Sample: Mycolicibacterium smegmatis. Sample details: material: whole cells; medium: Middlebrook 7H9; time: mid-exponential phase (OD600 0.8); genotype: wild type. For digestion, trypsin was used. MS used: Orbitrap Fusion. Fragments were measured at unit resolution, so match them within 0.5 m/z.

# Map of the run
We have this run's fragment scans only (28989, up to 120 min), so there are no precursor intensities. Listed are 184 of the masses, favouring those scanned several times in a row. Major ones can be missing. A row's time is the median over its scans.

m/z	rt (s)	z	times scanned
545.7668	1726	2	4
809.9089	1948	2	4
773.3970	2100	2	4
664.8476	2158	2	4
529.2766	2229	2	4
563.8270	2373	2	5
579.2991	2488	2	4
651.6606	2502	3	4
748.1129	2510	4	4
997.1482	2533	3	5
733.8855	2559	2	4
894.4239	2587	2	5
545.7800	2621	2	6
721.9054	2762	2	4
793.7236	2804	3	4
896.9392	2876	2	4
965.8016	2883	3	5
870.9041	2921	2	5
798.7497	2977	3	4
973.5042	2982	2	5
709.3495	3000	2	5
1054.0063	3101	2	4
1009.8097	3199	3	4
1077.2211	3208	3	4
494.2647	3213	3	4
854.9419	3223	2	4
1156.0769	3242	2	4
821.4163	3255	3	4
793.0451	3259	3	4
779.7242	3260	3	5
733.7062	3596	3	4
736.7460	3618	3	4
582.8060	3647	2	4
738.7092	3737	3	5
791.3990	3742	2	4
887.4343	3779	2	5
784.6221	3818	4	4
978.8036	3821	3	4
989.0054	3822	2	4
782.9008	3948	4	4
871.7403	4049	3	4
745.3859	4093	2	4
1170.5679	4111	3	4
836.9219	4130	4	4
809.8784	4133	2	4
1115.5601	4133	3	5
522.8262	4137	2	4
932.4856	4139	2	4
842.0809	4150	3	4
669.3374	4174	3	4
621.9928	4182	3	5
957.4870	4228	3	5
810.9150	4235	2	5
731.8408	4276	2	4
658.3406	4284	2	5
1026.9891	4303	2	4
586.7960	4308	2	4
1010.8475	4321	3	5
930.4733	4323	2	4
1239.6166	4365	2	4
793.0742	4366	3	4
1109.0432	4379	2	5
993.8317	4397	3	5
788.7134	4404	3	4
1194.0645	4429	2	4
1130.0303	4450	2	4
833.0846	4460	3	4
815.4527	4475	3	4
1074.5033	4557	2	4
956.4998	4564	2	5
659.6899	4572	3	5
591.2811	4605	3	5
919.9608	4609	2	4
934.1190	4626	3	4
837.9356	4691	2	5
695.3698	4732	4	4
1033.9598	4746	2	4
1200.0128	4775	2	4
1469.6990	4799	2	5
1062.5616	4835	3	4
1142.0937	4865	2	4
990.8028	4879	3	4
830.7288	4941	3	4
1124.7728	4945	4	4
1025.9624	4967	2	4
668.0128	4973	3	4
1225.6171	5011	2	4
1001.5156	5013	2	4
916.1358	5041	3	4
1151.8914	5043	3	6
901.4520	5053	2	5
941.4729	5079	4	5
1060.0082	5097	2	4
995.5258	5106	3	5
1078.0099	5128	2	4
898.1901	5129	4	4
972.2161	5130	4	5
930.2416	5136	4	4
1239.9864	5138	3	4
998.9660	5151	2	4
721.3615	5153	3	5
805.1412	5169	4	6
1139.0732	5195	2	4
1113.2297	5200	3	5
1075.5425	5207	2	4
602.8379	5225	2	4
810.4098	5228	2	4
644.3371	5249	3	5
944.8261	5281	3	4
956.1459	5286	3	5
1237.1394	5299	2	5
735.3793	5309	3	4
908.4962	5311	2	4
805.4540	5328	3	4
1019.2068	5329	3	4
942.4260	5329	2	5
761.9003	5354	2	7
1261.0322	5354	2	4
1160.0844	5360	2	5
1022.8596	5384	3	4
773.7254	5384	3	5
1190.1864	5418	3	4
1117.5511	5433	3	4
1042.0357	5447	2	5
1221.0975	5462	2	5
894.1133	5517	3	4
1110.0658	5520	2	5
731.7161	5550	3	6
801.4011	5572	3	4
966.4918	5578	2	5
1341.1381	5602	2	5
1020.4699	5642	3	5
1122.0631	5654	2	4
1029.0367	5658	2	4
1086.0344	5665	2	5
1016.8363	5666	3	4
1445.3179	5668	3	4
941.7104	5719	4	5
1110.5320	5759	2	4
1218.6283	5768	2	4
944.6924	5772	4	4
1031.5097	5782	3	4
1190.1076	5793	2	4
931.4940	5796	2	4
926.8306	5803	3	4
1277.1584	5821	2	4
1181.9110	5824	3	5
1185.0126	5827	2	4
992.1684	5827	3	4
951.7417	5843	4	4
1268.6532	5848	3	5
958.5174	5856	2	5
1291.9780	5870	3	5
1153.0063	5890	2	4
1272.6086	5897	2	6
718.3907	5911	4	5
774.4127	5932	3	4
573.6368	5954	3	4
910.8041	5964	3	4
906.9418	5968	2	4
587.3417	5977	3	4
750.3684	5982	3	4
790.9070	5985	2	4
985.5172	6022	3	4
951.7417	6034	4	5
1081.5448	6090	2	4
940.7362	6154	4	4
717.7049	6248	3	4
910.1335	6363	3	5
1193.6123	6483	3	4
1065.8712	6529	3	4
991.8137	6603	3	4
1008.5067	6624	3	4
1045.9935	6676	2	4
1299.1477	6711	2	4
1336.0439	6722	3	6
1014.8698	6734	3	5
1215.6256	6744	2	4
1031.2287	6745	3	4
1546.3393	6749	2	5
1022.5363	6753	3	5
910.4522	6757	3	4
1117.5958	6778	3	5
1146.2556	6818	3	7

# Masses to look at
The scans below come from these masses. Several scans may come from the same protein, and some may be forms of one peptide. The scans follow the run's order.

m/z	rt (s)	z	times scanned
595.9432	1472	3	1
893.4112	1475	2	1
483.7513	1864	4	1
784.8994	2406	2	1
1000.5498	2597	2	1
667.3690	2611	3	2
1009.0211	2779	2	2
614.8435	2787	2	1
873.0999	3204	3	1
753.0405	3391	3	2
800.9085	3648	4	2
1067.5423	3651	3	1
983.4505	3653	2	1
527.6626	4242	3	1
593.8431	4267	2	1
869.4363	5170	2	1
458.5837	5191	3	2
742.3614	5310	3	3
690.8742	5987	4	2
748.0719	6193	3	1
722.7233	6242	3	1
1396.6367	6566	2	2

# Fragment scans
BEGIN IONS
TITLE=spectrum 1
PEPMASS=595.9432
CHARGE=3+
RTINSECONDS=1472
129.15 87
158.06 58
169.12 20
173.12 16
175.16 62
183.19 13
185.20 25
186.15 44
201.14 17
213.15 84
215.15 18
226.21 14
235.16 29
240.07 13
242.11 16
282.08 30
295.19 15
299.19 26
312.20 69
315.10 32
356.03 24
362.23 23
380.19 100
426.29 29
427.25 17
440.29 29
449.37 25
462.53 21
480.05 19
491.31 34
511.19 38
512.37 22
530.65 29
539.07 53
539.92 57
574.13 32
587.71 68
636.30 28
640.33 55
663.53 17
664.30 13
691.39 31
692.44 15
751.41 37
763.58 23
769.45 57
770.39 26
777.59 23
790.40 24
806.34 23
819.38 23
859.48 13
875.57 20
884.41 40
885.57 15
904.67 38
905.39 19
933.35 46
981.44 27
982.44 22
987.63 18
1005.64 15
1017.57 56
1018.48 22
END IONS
ID: ELHPDVNPDEEAQHR
Certainty: confident
Identified fragments: y1+ = 175.16, a2+ = 215.15, y2-NH3+ = 295.19, y2+ = 312.20, b3-H2O+ = 362.23, b3+ = 380.19, y3+ = 440.29, y8++ = 491.31, y4+ = 511.19, b10++ = 574.13, y5+ = 640.33, b6+ = 691.39, b6+ isotope = 692.44, y6+ = 769.45, y6+ isotope = 770.39, b14++ = 806.34, y7+ = 884.41, y7+ isotope = 885.57, y8+ = 981.44, b9+ = 1017.57, b9+ isotope = 1018.48

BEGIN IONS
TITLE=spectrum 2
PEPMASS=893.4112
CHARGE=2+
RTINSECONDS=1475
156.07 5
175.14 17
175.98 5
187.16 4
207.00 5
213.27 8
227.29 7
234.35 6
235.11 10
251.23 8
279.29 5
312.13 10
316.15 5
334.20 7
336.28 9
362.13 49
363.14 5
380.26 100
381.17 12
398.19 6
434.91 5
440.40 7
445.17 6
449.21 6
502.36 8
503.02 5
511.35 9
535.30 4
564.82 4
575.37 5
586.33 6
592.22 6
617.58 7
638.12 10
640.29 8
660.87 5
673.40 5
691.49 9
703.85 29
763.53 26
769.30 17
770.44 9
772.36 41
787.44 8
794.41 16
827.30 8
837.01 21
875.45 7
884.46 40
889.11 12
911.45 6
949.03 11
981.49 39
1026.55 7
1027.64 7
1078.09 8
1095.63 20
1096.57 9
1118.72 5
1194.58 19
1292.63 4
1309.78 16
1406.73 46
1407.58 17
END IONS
The same neutral mass as scan 1, at another charge and at about the same time. Shared peaks include that scan's b6+, y1+, y2+, y3+, y4+, y5+, y6+ and y8+.
ID: ELHPDVNPDEEAQHR
Certainty: confident
Identified fragments: y1+ = 175.14, y2+ = 312.13, b3-H2O+ = 362.13, b3-H2O+ isotope = 363.14, b3+ = 380.26, b3+ isotope = 381.17, y3+ = 440.40, y4+ = 511.35, b5+ = 592.22, y5+ = 640.29, b6-H2O+ = 673.40, b6+ = 691.49, y12++ = 703.85, y13-H2O++ = 763.53, y6+ = 769.30, y6+ isotope = 770.44, y13++ = 772.36, b7-H2O+ = 787.44, y8+ = 981.49, y9+ = 1095.63, y9+ isotope = 1096.57, y10+ = 1194.58, y11-NH3+ = 1292.63, y11+ = 1309.78, y12+ = 1406.73, y12+ isotope = 1407.58

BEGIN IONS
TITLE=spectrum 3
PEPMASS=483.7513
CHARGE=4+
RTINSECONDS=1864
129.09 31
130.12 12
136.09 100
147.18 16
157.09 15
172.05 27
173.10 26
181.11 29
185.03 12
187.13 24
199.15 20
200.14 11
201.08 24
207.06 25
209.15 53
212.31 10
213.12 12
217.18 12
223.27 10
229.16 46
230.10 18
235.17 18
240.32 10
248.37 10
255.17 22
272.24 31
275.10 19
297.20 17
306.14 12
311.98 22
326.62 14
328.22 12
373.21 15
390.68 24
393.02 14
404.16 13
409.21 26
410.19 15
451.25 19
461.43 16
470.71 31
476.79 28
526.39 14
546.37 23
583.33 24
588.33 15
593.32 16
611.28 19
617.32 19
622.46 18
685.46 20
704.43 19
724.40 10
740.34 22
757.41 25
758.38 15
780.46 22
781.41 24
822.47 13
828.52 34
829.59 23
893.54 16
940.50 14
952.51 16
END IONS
ID: HRETSLTDVIYAHHPR
Certainty: confident
Identified fragments: Y immonium = 136.09, b3++ = 212.31, y2+ = 272.24, y3+ = 409.21, b8++ or y12+++ = 470.71, y4+ = 546.37, b5-H2O+ or y15-H2O+++ = 593.32, b5+ = 611.28, y5+ = 617.32, b6+ = 724.40, y6+ = 780.46, y7+ = 893.54, b8+ = 940.50

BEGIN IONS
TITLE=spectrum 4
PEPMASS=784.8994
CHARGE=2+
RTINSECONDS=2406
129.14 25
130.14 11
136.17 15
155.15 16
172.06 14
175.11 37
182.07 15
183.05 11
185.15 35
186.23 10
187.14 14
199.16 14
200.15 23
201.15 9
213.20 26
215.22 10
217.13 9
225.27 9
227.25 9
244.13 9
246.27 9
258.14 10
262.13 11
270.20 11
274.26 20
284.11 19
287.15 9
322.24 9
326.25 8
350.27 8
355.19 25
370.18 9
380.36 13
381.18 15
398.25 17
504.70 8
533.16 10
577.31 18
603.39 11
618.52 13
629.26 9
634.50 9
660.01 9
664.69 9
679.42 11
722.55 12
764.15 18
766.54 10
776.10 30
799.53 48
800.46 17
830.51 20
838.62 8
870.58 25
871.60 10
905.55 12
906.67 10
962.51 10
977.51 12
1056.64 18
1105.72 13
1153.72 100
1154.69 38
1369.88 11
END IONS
ID: QASEPGEAPVTVEVR
Certainty: confident
Identified fragments: y1+ = 175.11, b2-H2O+ = 182.07, b2+ = 200.15, b3-NH3+ = 270.20, y2+ = 274.26, b3+ = 287.15, b4-H2O+ = 398.25, y5+ = 603.39, parent-H2O++ = 776.10, y7+ = 799.53, y7+ isotope = 800.46, y8+ = 870.58, y8+ isotope = 871.60, y10+ = 1056.64, y11+ = 1153.72, y11+ isotope = 1154.69, y13+ = 1369.88

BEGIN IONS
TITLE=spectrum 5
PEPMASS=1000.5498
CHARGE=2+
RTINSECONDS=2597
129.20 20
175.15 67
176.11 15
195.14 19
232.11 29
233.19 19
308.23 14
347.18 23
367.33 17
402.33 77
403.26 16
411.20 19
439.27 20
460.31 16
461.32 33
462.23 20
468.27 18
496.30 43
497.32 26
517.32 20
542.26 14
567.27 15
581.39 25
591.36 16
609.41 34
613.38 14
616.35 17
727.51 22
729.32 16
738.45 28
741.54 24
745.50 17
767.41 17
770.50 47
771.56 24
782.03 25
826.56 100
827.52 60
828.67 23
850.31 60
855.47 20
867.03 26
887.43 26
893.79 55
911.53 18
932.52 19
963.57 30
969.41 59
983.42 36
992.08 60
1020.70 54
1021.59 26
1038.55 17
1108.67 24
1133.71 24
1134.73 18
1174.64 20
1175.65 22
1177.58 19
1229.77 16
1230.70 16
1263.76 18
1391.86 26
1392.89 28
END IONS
ID: TLSHGIEELGHPLVDKVR
Certainty: confident
Identified fragments: y1+ = 175.15, y3+ = 402.33, y3+ isotope = 403.26, a4+ = 411.20, b4+ = 439.27, a5+ = 468.27, b5+ = 496.30, y4+ = 517.32, a6+ = 581.39, b6-H2O+ = 591.36, b6+ = 609.41, y5+ = 616.35, b7+ = 738.45, y7+ = 826.56, y7+ isotope = 827.52, y15++ = 850.31, y16++ = 893.79, y8+ = 963.57, y9+ = 1020.70, y9+ isotope = 1021.59, y10+ = 1133.71, y10+ isotope = 1134.73, b11+ = 1174.64, y12+ = 1391.86, y12+ isotope = 1392.89

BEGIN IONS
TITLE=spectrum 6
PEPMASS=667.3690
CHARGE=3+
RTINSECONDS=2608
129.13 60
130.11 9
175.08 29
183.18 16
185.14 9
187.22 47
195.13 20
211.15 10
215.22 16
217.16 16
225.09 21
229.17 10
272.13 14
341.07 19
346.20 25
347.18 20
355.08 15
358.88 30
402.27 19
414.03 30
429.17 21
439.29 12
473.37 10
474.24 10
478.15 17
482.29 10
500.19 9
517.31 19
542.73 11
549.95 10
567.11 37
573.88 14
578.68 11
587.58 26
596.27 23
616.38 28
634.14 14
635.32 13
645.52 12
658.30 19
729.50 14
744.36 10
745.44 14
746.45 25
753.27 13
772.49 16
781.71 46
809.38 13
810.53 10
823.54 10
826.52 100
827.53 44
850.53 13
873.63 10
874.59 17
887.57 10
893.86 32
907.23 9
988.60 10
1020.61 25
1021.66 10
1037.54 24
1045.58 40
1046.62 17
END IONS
The same neutral mass as scan 5, at another charge and at about the same time. Recurring here: scan 5's b4+, y1+, y3+, y4+, y5+, y7+, y9+ and y16++.
ID: TLSHGIEELGHPLVDKVR
Certainty: confident
Identified fragments: y1+ = 175.08, a2+ = 187.22, b2+ = 215.22, y3+ = 402.27, y7++ = 414.03, b4+ = 439.29, y4+ = 517.31, y15+++ or y10++ = 567.11, y5+ = 616.38, y6+ = 729.50, y13++ = 753.27, y14++ = 781.71, y7+ = 826.52, y7+ isotope = 827.53, y16++ = 893.86, y9+ = 1020.61, y9+ isotope = 1021.66, b10+ = 1037.54

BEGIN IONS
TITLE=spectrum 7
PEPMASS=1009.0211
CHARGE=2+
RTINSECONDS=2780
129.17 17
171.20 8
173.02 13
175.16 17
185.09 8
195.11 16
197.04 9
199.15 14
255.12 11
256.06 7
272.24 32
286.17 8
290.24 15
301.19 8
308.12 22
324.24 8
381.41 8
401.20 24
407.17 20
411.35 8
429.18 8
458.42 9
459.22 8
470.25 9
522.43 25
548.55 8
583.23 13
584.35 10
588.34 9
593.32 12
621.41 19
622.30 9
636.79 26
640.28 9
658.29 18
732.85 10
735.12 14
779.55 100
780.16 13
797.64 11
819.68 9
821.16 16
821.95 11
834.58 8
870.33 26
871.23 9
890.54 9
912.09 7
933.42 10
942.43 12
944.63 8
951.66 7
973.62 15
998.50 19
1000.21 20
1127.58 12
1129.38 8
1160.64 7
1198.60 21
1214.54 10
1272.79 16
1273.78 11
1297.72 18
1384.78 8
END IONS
ID: HGIVDVVVAEKPDAADEPR
Certainty: confident
Identified fragments: y1+ = 175.16, b2+ = 195.11, y2-NH3+ = 255.12, y2+ = 272.24, b3-H2O+ = 290.24, b3+ = 308.12, y3+ = 401.20, b4+ = 407.17, b5+ = 522.43, a6+ = 593.32, b6+ = 621.41, b6+ isotope = 622.30, y6-H2O+ = 640.28, y6+ = 658.29, y8+ = 870.33, y8+ isotope = 871.23, b9+ = 890.54, y17++ = 912.09, y9+ = 998.50, parent-H2O++ = 1000.21, y10+ = 1127.58, y11+ = 1198.60, y12+ = 1297.72

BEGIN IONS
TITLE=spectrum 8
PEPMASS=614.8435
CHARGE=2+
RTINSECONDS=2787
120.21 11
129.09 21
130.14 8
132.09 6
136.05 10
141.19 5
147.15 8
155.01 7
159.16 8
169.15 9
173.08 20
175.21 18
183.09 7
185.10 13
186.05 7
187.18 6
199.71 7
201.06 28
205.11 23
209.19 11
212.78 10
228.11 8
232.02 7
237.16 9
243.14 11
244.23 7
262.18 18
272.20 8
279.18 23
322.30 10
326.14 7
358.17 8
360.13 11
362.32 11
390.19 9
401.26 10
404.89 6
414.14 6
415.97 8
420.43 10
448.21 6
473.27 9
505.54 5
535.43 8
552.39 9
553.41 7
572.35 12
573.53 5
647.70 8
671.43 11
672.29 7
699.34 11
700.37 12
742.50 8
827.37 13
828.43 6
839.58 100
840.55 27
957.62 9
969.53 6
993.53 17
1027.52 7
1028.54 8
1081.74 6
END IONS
ID: FGGQPAVVLGQR
Certainty: confident
Identified fragments: y1+ = 175.21, b2+ = 205.11, b3+ = 262.18, y3+ = 360.13, a4+ = 362.32, b4+ = 390.19, y8++ = 420.43, y4+ = 473.27, y5+ = 572.35, y5+ isotope = 573.53, y6+ = 671.43, y7+ = 742.50, y8+ = 839.58, y8+ isotope = 840.55, y11+ = 1081.74

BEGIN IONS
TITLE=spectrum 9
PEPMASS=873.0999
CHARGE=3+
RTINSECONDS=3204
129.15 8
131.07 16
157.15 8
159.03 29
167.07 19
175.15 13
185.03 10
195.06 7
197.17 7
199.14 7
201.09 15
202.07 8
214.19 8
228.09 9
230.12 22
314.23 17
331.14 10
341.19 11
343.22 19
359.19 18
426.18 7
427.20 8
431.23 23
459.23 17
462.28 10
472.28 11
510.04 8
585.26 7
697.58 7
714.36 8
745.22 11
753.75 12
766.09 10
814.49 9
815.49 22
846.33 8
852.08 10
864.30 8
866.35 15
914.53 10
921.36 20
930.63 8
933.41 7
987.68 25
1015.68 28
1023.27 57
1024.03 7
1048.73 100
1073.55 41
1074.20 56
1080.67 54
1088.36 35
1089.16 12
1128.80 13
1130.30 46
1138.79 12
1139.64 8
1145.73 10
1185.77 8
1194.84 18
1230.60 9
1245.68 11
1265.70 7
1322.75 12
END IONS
ID: SAAELTADQAEHAGHITVTEIEPAR
Certainty: confident
Identified fragments: a2+ = 131.07, y1-H2O+ = 157.15, b2+ = 159.03, y1+ = 175.15, b3+ = 230.12, a4+ = 331.14, b4-H2O+ = 341.19, y3+ = 343.22, b4+ = 359.19, y4+ or b5+ = 472.28, y5+ = 585.26, y13++ = 697.58, y6+ = 714.36, b15++ = 745.22, y14++ = 766.09, y7+ = 815.49, y16++ = 866.35, y8+ = 914.53, y18++ = 987.68, y9+ = 1015.68, y19++ = 1023.27, y20++ or b21++ = 1073.55, y10+ = 1128.80, y21++ = 1130.30, y22-H2O++ = 1185.77, y22++ = 1194.84, y23++ = 1230.60, y12+ = 1322.75

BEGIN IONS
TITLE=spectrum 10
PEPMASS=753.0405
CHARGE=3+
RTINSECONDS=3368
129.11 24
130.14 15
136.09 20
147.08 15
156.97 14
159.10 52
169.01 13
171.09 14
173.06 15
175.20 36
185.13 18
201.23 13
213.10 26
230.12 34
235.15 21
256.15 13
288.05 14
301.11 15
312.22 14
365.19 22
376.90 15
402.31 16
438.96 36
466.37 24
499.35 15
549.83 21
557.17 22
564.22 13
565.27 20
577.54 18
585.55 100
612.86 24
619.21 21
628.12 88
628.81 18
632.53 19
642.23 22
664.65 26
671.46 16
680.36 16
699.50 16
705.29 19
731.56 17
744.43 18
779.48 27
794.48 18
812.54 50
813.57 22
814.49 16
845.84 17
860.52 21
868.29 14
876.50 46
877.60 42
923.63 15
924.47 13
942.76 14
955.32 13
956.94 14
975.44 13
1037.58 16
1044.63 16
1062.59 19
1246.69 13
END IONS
ID: TGAFFAHQHDGIVPDVVTM(+15.99)AK
Certainty: confident
Identified fragments: y1-H2O+ = 129.11, y1+ = 147.08, b2+ = 159.10, b3+ = 230.12, y3+ = 365.19, y8++ = 438.96, y4+ = 466.37, b9++ = 499.35, y5+ = 565.27, b11++ = 585.55, y17+++ = 628.12, y13++ = 699.50, y7+ = 779.48, b8+ = 860.52, y8+ = 876.50, y9+ = 975.44

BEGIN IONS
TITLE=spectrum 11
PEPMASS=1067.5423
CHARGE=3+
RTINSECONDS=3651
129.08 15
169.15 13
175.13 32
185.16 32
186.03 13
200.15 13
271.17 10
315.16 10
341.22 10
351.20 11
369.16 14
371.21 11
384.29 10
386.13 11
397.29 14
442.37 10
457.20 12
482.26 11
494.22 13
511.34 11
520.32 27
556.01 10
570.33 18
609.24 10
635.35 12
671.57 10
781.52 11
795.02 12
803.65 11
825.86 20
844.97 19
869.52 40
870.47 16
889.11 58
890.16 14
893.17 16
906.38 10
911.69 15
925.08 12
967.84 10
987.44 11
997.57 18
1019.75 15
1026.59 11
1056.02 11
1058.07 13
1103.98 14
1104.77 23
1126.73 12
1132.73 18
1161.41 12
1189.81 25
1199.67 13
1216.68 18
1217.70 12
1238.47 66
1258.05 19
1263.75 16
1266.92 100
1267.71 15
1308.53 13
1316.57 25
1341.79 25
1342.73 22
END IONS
ID: LAAQGEVGPGGGPAGDLYVEVHEKPHDVFVR
Certainty: confident
Identified fragments: y1+ = 175.13, b2+ = 185.16, b4+ = 384.29, y4+ = 520.32, b6+ = 570.33, y5+ = 635.35, y24+++ = 844.97, y7+ = 869.52, y7+ isotope = 870.47, y8+ = 997.57, y19++ = 1103.98, y9+ = 1126.73, y20++ = 1132.73, y21++ = 1161.41, y22++ = 1189.81, y23++ = 1238.47, y10+ = 1263.75, y24++ = 1266.92, y25++ or b16-H2O+ = 1316.57

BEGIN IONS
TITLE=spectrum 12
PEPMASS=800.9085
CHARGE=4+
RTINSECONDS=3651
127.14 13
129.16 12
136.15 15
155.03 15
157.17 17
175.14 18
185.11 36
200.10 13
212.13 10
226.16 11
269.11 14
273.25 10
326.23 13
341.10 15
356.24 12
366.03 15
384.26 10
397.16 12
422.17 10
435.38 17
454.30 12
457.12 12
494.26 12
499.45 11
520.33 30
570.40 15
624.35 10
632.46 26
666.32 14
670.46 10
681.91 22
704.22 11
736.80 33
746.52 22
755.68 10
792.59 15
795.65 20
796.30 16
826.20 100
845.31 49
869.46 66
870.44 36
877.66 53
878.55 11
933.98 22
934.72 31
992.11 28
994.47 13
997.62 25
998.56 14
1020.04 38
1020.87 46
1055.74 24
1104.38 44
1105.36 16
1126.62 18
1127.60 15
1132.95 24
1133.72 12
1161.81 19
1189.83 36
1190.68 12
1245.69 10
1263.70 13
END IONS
Same neutral mass as scan 11, in a different charge state and at about the same time. Recurring here: that scan's y1+, y4+, y7+, y8+, y9+, y10+, y19++ and y22++.
ID: LAAQGEVGPGGGPAGDLYVEVHEKPHDVFVR
Certainty: confident
Identified fragments: Y immonium = 136.15, a2+ = 157.17, y1+ = 175.14, b2+ = 185.11, a4+ = 356.24, b4+ = 384.26, y7++ = 435.38, y8++ = 499.45, y4+ = 520.33, b6+ = 570.40, y10++ = 632.46, y11++ = 681.91, y18+++ = 704.22, y19+++ = 736.80, y12++ = 746.52, y20+++ = 755.68, y23+++ = 826.20, y7+ = 869.46, y7+ isotope = 870.44, y14++ = 877.66, y15++ = 933.98, b12+ = 994.47, y8+ = 997.62, y8+ isotope = 998.56, y17++ = 1020.04, y18++ = 1055.74, y19++ = 1104.38, y9+ = 1126.62, y9+ isotope = 1127.60, y22++ = 1189.83, y10-H2O+ = 1245.69, y10+ = 1263.70

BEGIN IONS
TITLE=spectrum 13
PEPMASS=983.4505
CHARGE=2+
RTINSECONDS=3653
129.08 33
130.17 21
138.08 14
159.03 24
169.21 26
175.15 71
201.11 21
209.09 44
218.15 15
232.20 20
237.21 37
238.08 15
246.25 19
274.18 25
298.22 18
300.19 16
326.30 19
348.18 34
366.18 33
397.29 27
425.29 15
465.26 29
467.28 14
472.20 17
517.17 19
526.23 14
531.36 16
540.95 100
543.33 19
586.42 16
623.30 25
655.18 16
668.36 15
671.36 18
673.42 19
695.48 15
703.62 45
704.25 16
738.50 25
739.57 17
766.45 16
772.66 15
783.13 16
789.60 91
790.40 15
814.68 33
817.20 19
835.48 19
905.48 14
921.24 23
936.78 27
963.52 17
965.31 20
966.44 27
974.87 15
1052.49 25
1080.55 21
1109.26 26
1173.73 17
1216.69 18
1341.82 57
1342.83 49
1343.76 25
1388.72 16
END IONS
ID: SWDTAPLDVGADDEYRR
Certainty: leaning
Identified fragments: W immonium = 159.03, y1+ = 175.15, a2+ = 246.25, b2+ = 274.18, b4-H2O+ = 472.20, y9++ = 540.95, b5-H2O+ = 543.33, y4+ = 623.30, y11++ = 655.18, y12++ = 703.62, y5+ = 738.50, y14++ = 789.60, y6-H2O+ = 835.48, y8-H2O+ = 963.52, y9+ = 1080.55, y12-NH3+ = 1388.72

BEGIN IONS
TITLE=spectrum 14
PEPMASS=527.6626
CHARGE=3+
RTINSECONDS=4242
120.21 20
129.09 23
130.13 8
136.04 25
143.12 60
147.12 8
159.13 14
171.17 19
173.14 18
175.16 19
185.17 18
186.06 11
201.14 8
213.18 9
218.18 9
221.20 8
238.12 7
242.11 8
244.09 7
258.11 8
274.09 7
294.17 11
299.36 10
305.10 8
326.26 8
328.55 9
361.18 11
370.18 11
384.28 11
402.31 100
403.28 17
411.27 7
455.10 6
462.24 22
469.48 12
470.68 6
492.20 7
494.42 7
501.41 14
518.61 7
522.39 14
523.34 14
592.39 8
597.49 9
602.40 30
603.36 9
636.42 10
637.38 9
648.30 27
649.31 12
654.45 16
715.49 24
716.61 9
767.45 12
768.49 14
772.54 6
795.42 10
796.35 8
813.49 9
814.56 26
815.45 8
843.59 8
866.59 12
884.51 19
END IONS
ID: GKGLLQGIVLTVPSAK
Certainty: confident
Identified fragments: y1+ = 147.12, y2-NH3+ = 201.14, y2+ = 218.18, b6++ = 299.36, y3+ = 305.10, b8++ or y4-H2O+ = 384.28, y4+ = 402.31, y4+ isotope = 403.28, b5+ = 469.48, y5+ = 501.41, b6+ = 597.49, y6+ = 602.40, y6+ isotope = 603.36, b7-H2O+ = 636.42, b7+ = 654.45, y7+ = 715.49, y7+ isotope = 716.61, b8+ = 767.45, y8+ = 814.56, y8+ isotope = 815.45, b9+ = 866.59

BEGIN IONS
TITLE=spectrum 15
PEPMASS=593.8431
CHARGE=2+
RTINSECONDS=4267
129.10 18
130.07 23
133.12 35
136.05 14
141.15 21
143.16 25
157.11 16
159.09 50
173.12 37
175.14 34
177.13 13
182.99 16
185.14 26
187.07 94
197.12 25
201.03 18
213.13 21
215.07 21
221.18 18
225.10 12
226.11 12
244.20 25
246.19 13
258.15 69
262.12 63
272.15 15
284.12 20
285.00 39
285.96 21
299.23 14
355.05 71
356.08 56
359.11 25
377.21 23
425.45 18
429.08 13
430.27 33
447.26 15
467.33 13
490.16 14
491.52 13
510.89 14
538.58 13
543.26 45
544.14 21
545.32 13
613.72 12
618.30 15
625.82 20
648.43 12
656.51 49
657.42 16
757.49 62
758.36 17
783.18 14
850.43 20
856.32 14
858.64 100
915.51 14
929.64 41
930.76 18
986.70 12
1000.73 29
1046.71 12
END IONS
ID: GEAATTLLALAR
Certainty: confident
Identified fragments: y1-H2O+ = 157.11, a2+ = 159.09, y1+ = 175.14, b2+ = 187.07, y2+ = 246.19, b3+ = 258.15, y4+ or b5+ = 430.27, y5+ = 543.26, y5+ isotope = 544.14, y6+ = 656.51, y6+ isotope = 657.42, y7+ = 757.49, y7+ isotope = 758.36, y8+ = 858.64, y9+ = 929.64, y9+ isotope = 930.76, y10+ = 1000.73

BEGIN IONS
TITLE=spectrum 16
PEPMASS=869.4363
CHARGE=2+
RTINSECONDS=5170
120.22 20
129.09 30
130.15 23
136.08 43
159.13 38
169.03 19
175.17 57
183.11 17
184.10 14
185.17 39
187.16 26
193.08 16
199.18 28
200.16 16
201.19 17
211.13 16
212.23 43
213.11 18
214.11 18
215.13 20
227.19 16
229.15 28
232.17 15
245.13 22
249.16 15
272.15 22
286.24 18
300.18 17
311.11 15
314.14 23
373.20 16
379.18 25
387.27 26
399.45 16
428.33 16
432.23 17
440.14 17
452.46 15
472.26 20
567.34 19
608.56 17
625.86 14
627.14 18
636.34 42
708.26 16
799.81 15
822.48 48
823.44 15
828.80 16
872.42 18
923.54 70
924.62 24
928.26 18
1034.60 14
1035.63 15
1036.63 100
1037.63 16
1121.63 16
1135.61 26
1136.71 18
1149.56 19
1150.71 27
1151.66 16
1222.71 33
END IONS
ID: TGLDESVLTGEGTVFGR
Certainty: confident
Identified fragments: F immonium = 120.22, b2+ = 159.13, y1+ = 175.17, y2-NH3+ = 215.13, y2+ = 232.17, b3+ = 272.15, y3+ = 379.18, b4+ = 387.27, y6+ = 636.34, y8+ = 822.48, y8+ isotope = 823.44, y9+ = 923.54, y9+ isotope = 924.62, y10+ = 1036.63, y10+ isotope = 1037.63, y11+ = 1135.61, y11+ isotope = 1136.71, y12+ = 1222.71

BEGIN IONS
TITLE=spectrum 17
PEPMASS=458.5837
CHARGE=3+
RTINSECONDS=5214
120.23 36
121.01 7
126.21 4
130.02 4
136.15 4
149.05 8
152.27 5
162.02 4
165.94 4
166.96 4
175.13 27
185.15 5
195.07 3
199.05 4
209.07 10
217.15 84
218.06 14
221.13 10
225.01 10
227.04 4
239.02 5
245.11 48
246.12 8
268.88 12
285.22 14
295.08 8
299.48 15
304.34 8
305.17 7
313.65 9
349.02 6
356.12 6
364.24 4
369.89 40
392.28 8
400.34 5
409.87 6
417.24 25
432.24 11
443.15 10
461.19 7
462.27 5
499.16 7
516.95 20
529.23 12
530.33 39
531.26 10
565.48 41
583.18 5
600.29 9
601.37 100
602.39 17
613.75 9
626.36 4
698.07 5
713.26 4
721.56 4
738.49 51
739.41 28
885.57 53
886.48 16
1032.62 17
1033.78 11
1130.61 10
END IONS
ID: FPPFFHALLER
Certainty: confident
Identified fragments: F immonium = 120.23, y1+ = 175.13, y3++ = 209.07, a2+ = 217.15, b2-H2O+ = 227.04, b2+ = 245.11, y6++ = 369.89, y3+ = 417.24, y7++ = 443.15, y8++ = 516.95, y4+ = 530.33, y4+ isotope = 531.26, y9++ = 565.48, b10++ = 600.29, y5+ = 601.37, y5+ isotope = 602.39, y10++ = 613.75, y6+ = 738.49, y6+ isotope = 739.41, y7+ = 885.57, y7+ isotope = 886.48, y8+ = 1032.62, y8+ isotope = 1033.78

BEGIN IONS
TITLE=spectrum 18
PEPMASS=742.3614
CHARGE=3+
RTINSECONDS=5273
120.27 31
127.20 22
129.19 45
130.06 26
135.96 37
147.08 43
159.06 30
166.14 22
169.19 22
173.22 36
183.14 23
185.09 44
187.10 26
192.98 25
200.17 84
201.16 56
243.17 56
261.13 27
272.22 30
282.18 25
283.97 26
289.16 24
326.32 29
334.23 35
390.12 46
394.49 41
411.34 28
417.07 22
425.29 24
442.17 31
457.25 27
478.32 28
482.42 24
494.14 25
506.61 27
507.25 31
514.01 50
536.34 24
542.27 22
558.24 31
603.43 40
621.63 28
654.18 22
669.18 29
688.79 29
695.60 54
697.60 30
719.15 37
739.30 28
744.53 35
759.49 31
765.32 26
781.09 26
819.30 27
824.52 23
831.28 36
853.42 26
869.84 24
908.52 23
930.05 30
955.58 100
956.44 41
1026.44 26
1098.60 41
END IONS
ID: AGNM(+15.99)LSVFFTDAPVHDFAAAK
Certainty: confident
Identified fragments: F immonium = 120.27, b2+ or y1-H2O+ = 129.19, y1+ = 147.08, y2-H2O+ = 200.17, b3+ = 243.17, y3+ = 289.16, b4+ = 390.12, y9++ = 478.32, y5+ = 507.25, y10++ = 514.01, y13++ = 695.60, y7+ = 759.49, y9+ = 955.58, y9+ isotope = 956.44, y10+ = 1026.44

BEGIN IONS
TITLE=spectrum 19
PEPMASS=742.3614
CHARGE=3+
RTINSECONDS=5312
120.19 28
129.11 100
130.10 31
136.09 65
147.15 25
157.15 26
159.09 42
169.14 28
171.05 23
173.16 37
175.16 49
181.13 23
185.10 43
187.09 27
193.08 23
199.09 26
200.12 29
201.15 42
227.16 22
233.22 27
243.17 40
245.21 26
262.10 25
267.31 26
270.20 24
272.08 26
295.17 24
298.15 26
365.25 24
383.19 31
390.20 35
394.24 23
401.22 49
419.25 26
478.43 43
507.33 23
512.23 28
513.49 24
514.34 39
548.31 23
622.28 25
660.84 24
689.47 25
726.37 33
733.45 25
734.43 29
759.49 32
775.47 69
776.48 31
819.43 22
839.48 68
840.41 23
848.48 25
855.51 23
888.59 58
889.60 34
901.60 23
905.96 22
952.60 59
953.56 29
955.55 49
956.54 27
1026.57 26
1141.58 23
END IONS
The same precursor as scan 18. Recurring here: scan 18's b3+, b4+, y1+, y5+, y7+, y9+, y9++ and y10+.
ID: AGNM(+15.99)LSVFFTDAPVHDFAAAK
Certainty: confident
Identified fragments: F immonium = 120.19, b2+ = 129.11, y1+ = 147.15, y2-H2O+ = 200.12, b3+ = 243.17, b4+ = 390.20, y9++ = 478.43, y5+ = 507.33, y6+ = 622.28, b7+ = 689.47, y7+ = 759.49, b8-NH3+ = 819.43, y9+ = 955.55, y9+ isotope = 956.54, y10+ = 1026.57, y11+ = 1141.58

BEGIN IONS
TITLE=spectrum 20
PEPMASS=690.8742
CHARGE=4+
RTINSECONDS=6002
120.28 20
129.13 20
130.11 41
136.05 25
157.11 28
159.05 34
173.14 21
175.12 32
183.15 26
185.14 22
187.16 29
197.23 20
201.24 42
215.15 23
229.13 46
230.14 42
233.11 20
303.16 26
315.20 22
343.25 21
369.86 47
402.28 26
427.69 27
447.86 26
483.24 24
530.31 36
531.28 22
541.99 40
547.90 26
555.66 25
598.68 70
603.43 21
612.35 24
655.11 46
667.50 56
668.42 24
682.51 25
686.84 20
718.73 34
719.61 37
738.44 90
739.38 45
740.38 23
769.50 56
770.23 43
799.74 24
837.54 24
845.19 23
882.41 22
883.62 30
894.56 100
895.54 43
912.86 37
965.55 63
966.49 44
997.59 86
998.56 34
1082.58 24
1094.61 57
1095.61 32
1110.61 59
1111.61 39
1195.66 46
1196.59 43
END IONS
ID: LDANADRLAGLLTGALTEAGVAHQVQR
Certainty: confident
Identified fragments: y1-H2O+ = 157.11, y1+ = 175.12, a2+ = 201.24, b2+ = 229.13, y2+ = 303.16, y3+ = 402.28, y8++ = 447.86, y9++ = 483.24, y4+ = 530.31, y10++ = 547.90, b12++ = 612.35, y12++ = 655.11, y5+ = 667.50, y5+ isotope = 668.42, b14-H2O++ = 682.51, y14++ = 718.73, y6+ = 738.44, y6+ isotope = 739.38, y15++ = 769.50, y7+ = 837.54, y25+++ = 845.19, y17++ = 882.41, y8+ = 894.56, y8+ isotope = 895.54, y9+ = 965.55, y9+ isotope = 966.49, b10+ = 997.59, b10+ isotope = 998.56, a11+ = 1082.58, y10+ = 1094.61, y10+ isotope = 1095.61, b11+ = 1110.61, b11+ isotope = 1111.61, y11+ = 1195.66, y11+ isotope = 1196.59

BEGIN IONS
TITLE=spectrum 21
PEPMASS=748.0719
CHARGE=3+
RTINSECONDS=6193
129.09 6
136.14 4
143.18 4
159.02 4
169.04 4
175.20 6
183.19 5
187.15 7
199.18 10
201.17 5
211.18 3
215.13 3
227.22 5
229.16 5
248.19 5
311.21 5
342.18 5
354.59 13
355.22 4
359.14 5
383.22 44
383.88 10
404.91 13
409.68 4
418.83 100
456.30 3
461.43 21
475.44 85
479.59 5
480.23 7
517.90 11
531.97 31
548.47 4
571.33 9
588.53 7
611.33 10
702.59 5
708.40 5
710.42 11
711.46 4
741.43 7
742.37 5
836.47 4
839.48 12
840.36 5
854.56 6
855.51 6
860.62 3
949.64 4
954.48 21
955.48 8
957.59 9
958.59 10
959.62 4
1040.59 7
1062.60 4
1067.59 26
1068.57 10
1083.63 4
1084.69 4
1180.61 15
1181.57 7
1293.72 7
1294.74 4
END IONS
ID: RITAEHGALLILDEVMTGFR
Certainty: confident
Identified fragments: a1+ = 129.09, y1+ = 175.20, b7++ = 383.22, b8++ = 418.83, b9++ = 475.44, y4+ = 480.23, b10++ = 531.97, b5+ = 571.33, y5+ = 611.33, b13++ = 702.59, b6+ = 708.40, y6+ = 710.42, y6+ isotope = 711.46, y7+ = 839.48, y7+ isotope = 840.36, b9+ = 949.64, y8+ = 954.48, y8+ isotope = 955.48, b10+ = 1062.60, y9+ = 1067.59, y9+ isotope = 1068.57, y10+ = 1180.61, y10+ isotope = 1181.57, y11+ = 1293.72, y11+ isotope = 1294.74

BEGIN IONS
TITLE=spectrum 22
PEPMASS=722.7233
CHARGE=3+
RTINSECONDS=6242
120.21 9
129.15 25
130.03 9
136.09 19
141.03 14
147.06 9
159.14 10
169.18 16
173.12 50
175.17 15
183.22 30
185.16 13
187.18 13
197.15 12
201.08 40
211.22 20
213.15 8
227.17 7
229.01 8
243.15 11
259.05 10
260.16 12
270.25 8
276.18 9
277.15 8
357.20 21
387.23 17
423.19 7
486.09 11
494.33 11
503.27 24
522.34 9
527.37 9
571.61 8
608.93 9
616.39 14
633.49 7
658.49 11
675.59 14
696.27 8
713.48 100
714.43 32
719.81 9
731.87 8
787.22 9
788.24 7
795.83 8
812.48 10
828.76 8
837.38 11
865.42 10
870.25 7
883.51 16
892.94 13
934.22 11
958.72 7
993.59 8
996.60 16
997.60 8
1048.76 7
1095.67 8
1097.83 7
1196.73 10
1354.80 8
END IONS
ID: SLFDDALAHTVLAVPIAQER
Certainty: confident
Identified fragments: F immonium = 120.21, a2+ = 173.12, y1+ = 175.17, b2-H2O+ = 183.22, b2+ = 201.08, y6++ = 357.20, y4+ = 503.27, b10-H2O++ = 527.37, y5+ = 616.39, b12-H2O++ = 633.49, y12-H2O++ = 658.49, y6+ = 713.48, y6+ isotope = 714.43, y7+ = 812.48, y8-H2O+ = 865.42, y8+ = 883.51, y9+ = 996.60, y9+ isotope = 997.60, y10+ = 1095.67, y11+ = 1196.73, b13+ = 1354.80

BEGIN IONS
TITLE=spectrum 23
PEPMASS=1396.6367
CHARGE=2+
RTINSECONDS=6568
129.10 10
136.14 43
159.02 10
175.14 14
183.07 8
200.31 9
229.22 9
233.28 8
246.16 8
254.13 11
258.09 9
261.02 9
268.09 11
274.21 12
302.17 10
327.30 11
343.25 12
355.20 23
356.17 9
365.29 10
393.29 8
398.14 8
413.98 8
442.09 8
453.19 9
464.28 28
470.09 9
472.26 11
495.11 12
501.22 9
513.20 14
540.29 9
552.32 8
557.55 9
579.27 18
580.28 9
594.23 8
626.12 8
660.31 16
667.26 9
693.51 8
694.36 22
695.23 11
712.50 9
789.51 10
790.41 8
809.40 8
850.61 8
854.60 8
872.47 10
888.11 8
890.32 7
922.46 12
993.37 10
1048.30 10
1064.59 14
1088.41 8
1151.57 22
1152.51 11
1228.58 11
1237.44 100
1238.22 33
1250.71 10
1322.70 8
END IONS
ID: GVYPPC(+57.02)SAFETWFVSAALDDDAFAR
Certainty: confident
Identified fragments: a2+ = 129.10, Y immonium = 136.14, W immonium = 159.02, y1+ = 175.14, y2-NH3+ = 229.22, y2+ = 246.16, b3-H2O+ = 302.17, y3+ = 393.29, y4+ = 464.28, y5+ = 579.27, y5+ isotope = 580.28, y12++ = 626.12, y6+ = 694.36, y6+ isotope = 695.23, y7+ = 809.40, y8+ = 922.46, y9+ = 993.37, y10+ = 1064.59, y11+ = 1151.57, y11+ isotope = 1152.51, y22++ = 1237.44, y12+ = 1250.71

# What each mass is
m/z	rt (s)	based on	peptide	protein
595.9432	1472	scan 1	ELHPDVNPDEEAQHR	dnaJ2
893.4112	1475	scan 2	ELHPDVNPDEEAQHR	dnaJ2
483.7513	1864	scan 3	HRETSLTDVIYAHHPR	arcA
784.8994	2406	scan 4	QASEPGEAPVTVEVR	Glycerol dehydratase large subunit (A0R5V1)
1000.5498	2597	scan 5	TLSHGIEELGHPLVDKVR	argD
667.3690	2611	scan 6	TLSHGIEELGHPLVDKVR	argD
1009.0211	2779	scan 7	HGIVDVVVAEKPDAADEPR	accD3
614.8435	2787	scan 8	FGGQPAVVLGQR	accD3
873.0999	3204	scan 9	SAAELTADQAEHAGHITVTEIEPAR	Glycerol dehydratase large subunit (A0R5V1)
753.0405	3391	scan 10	TGAFFAHQHDGIVPDVVTM(+15.99)AK	argD
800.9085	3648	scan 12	LAAQGEVGPGGGPAGDLYVEVHEKPHDVFVR	dnaJ2
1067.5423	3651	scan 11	LAAQGEVGPGGGPAGDLYVEVHEKPHDVFVR	dnaJ2
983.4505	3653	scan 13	SWDTAPLDVGADDEYRR (uncertain)	accD3, if the peptide is right
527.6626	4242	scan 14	GKGLLQGIVLTVPSAK	argD
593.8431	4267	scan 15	GEAATTLLALAR	accD3
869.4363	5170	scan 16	TGLDESVLTGEGTVFGR	accD3
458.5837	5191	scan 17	FPPFFHALLER	hemL
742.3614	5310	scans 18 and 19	AGNM(+15.99)LSVFFTDAPVHDFAAAK	hemL
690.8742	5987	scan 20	LDANADRLAGLLTGALTEAGVAHQVQR	hemL
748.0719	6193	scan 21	RITAEHGALLILDEVMTGFR	hemL
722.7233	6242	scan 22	SLFDDALAHTVLAVPIAQER	arcA
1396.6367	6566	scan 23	GVYPPC(+57.02)SAFETWFVSAALDDDAFAR	hemL

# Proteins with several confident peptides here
- Scans 1, 2, 11 and 12: 2 peptides of Chaperone protein DnaJ (dnaJ2, I7GCC0). These scans cover residues 30-44 and 229-259 of its 381 residues.
- Scans 3 and 22: 2 peptides of Arginine deiminase (arcA, I7GE59). These scans cover residues 183-198 and 245-264 of its 402 residues.
- Scans 4 and 9: 2 peptides of Glycerol dehydratase large subunit (MSMEG_6321, A0R5V1). These scans cover residues 562-586 and 741-755 of its 757 residues.
- Scans 5, 6, 10 and 14: 3 peptides of Acetylornithine aminotransferase (argD, A0QYS9). These scans cover residues 223-243 and 305-338 of its 390 residues.
- Scans 7, 8, 15 and 16: 4 peptides of Carboxyltransferase subunit of acetyl-CoA carboxylase (accD3, I7G8E8). These scans cover residues 46-62, 277-300 and 433-451 of its 489 residues. Scan 13 may belong here too.
- Scans 17, 18, 19, 20, 21 and 23: 5 peptides of Glutamate-1-semialdehyde 2,1-aminomutase (hemL, A0QR33). These scans cover residues 243-262, 341-388 and 395-430 of its 451 residues.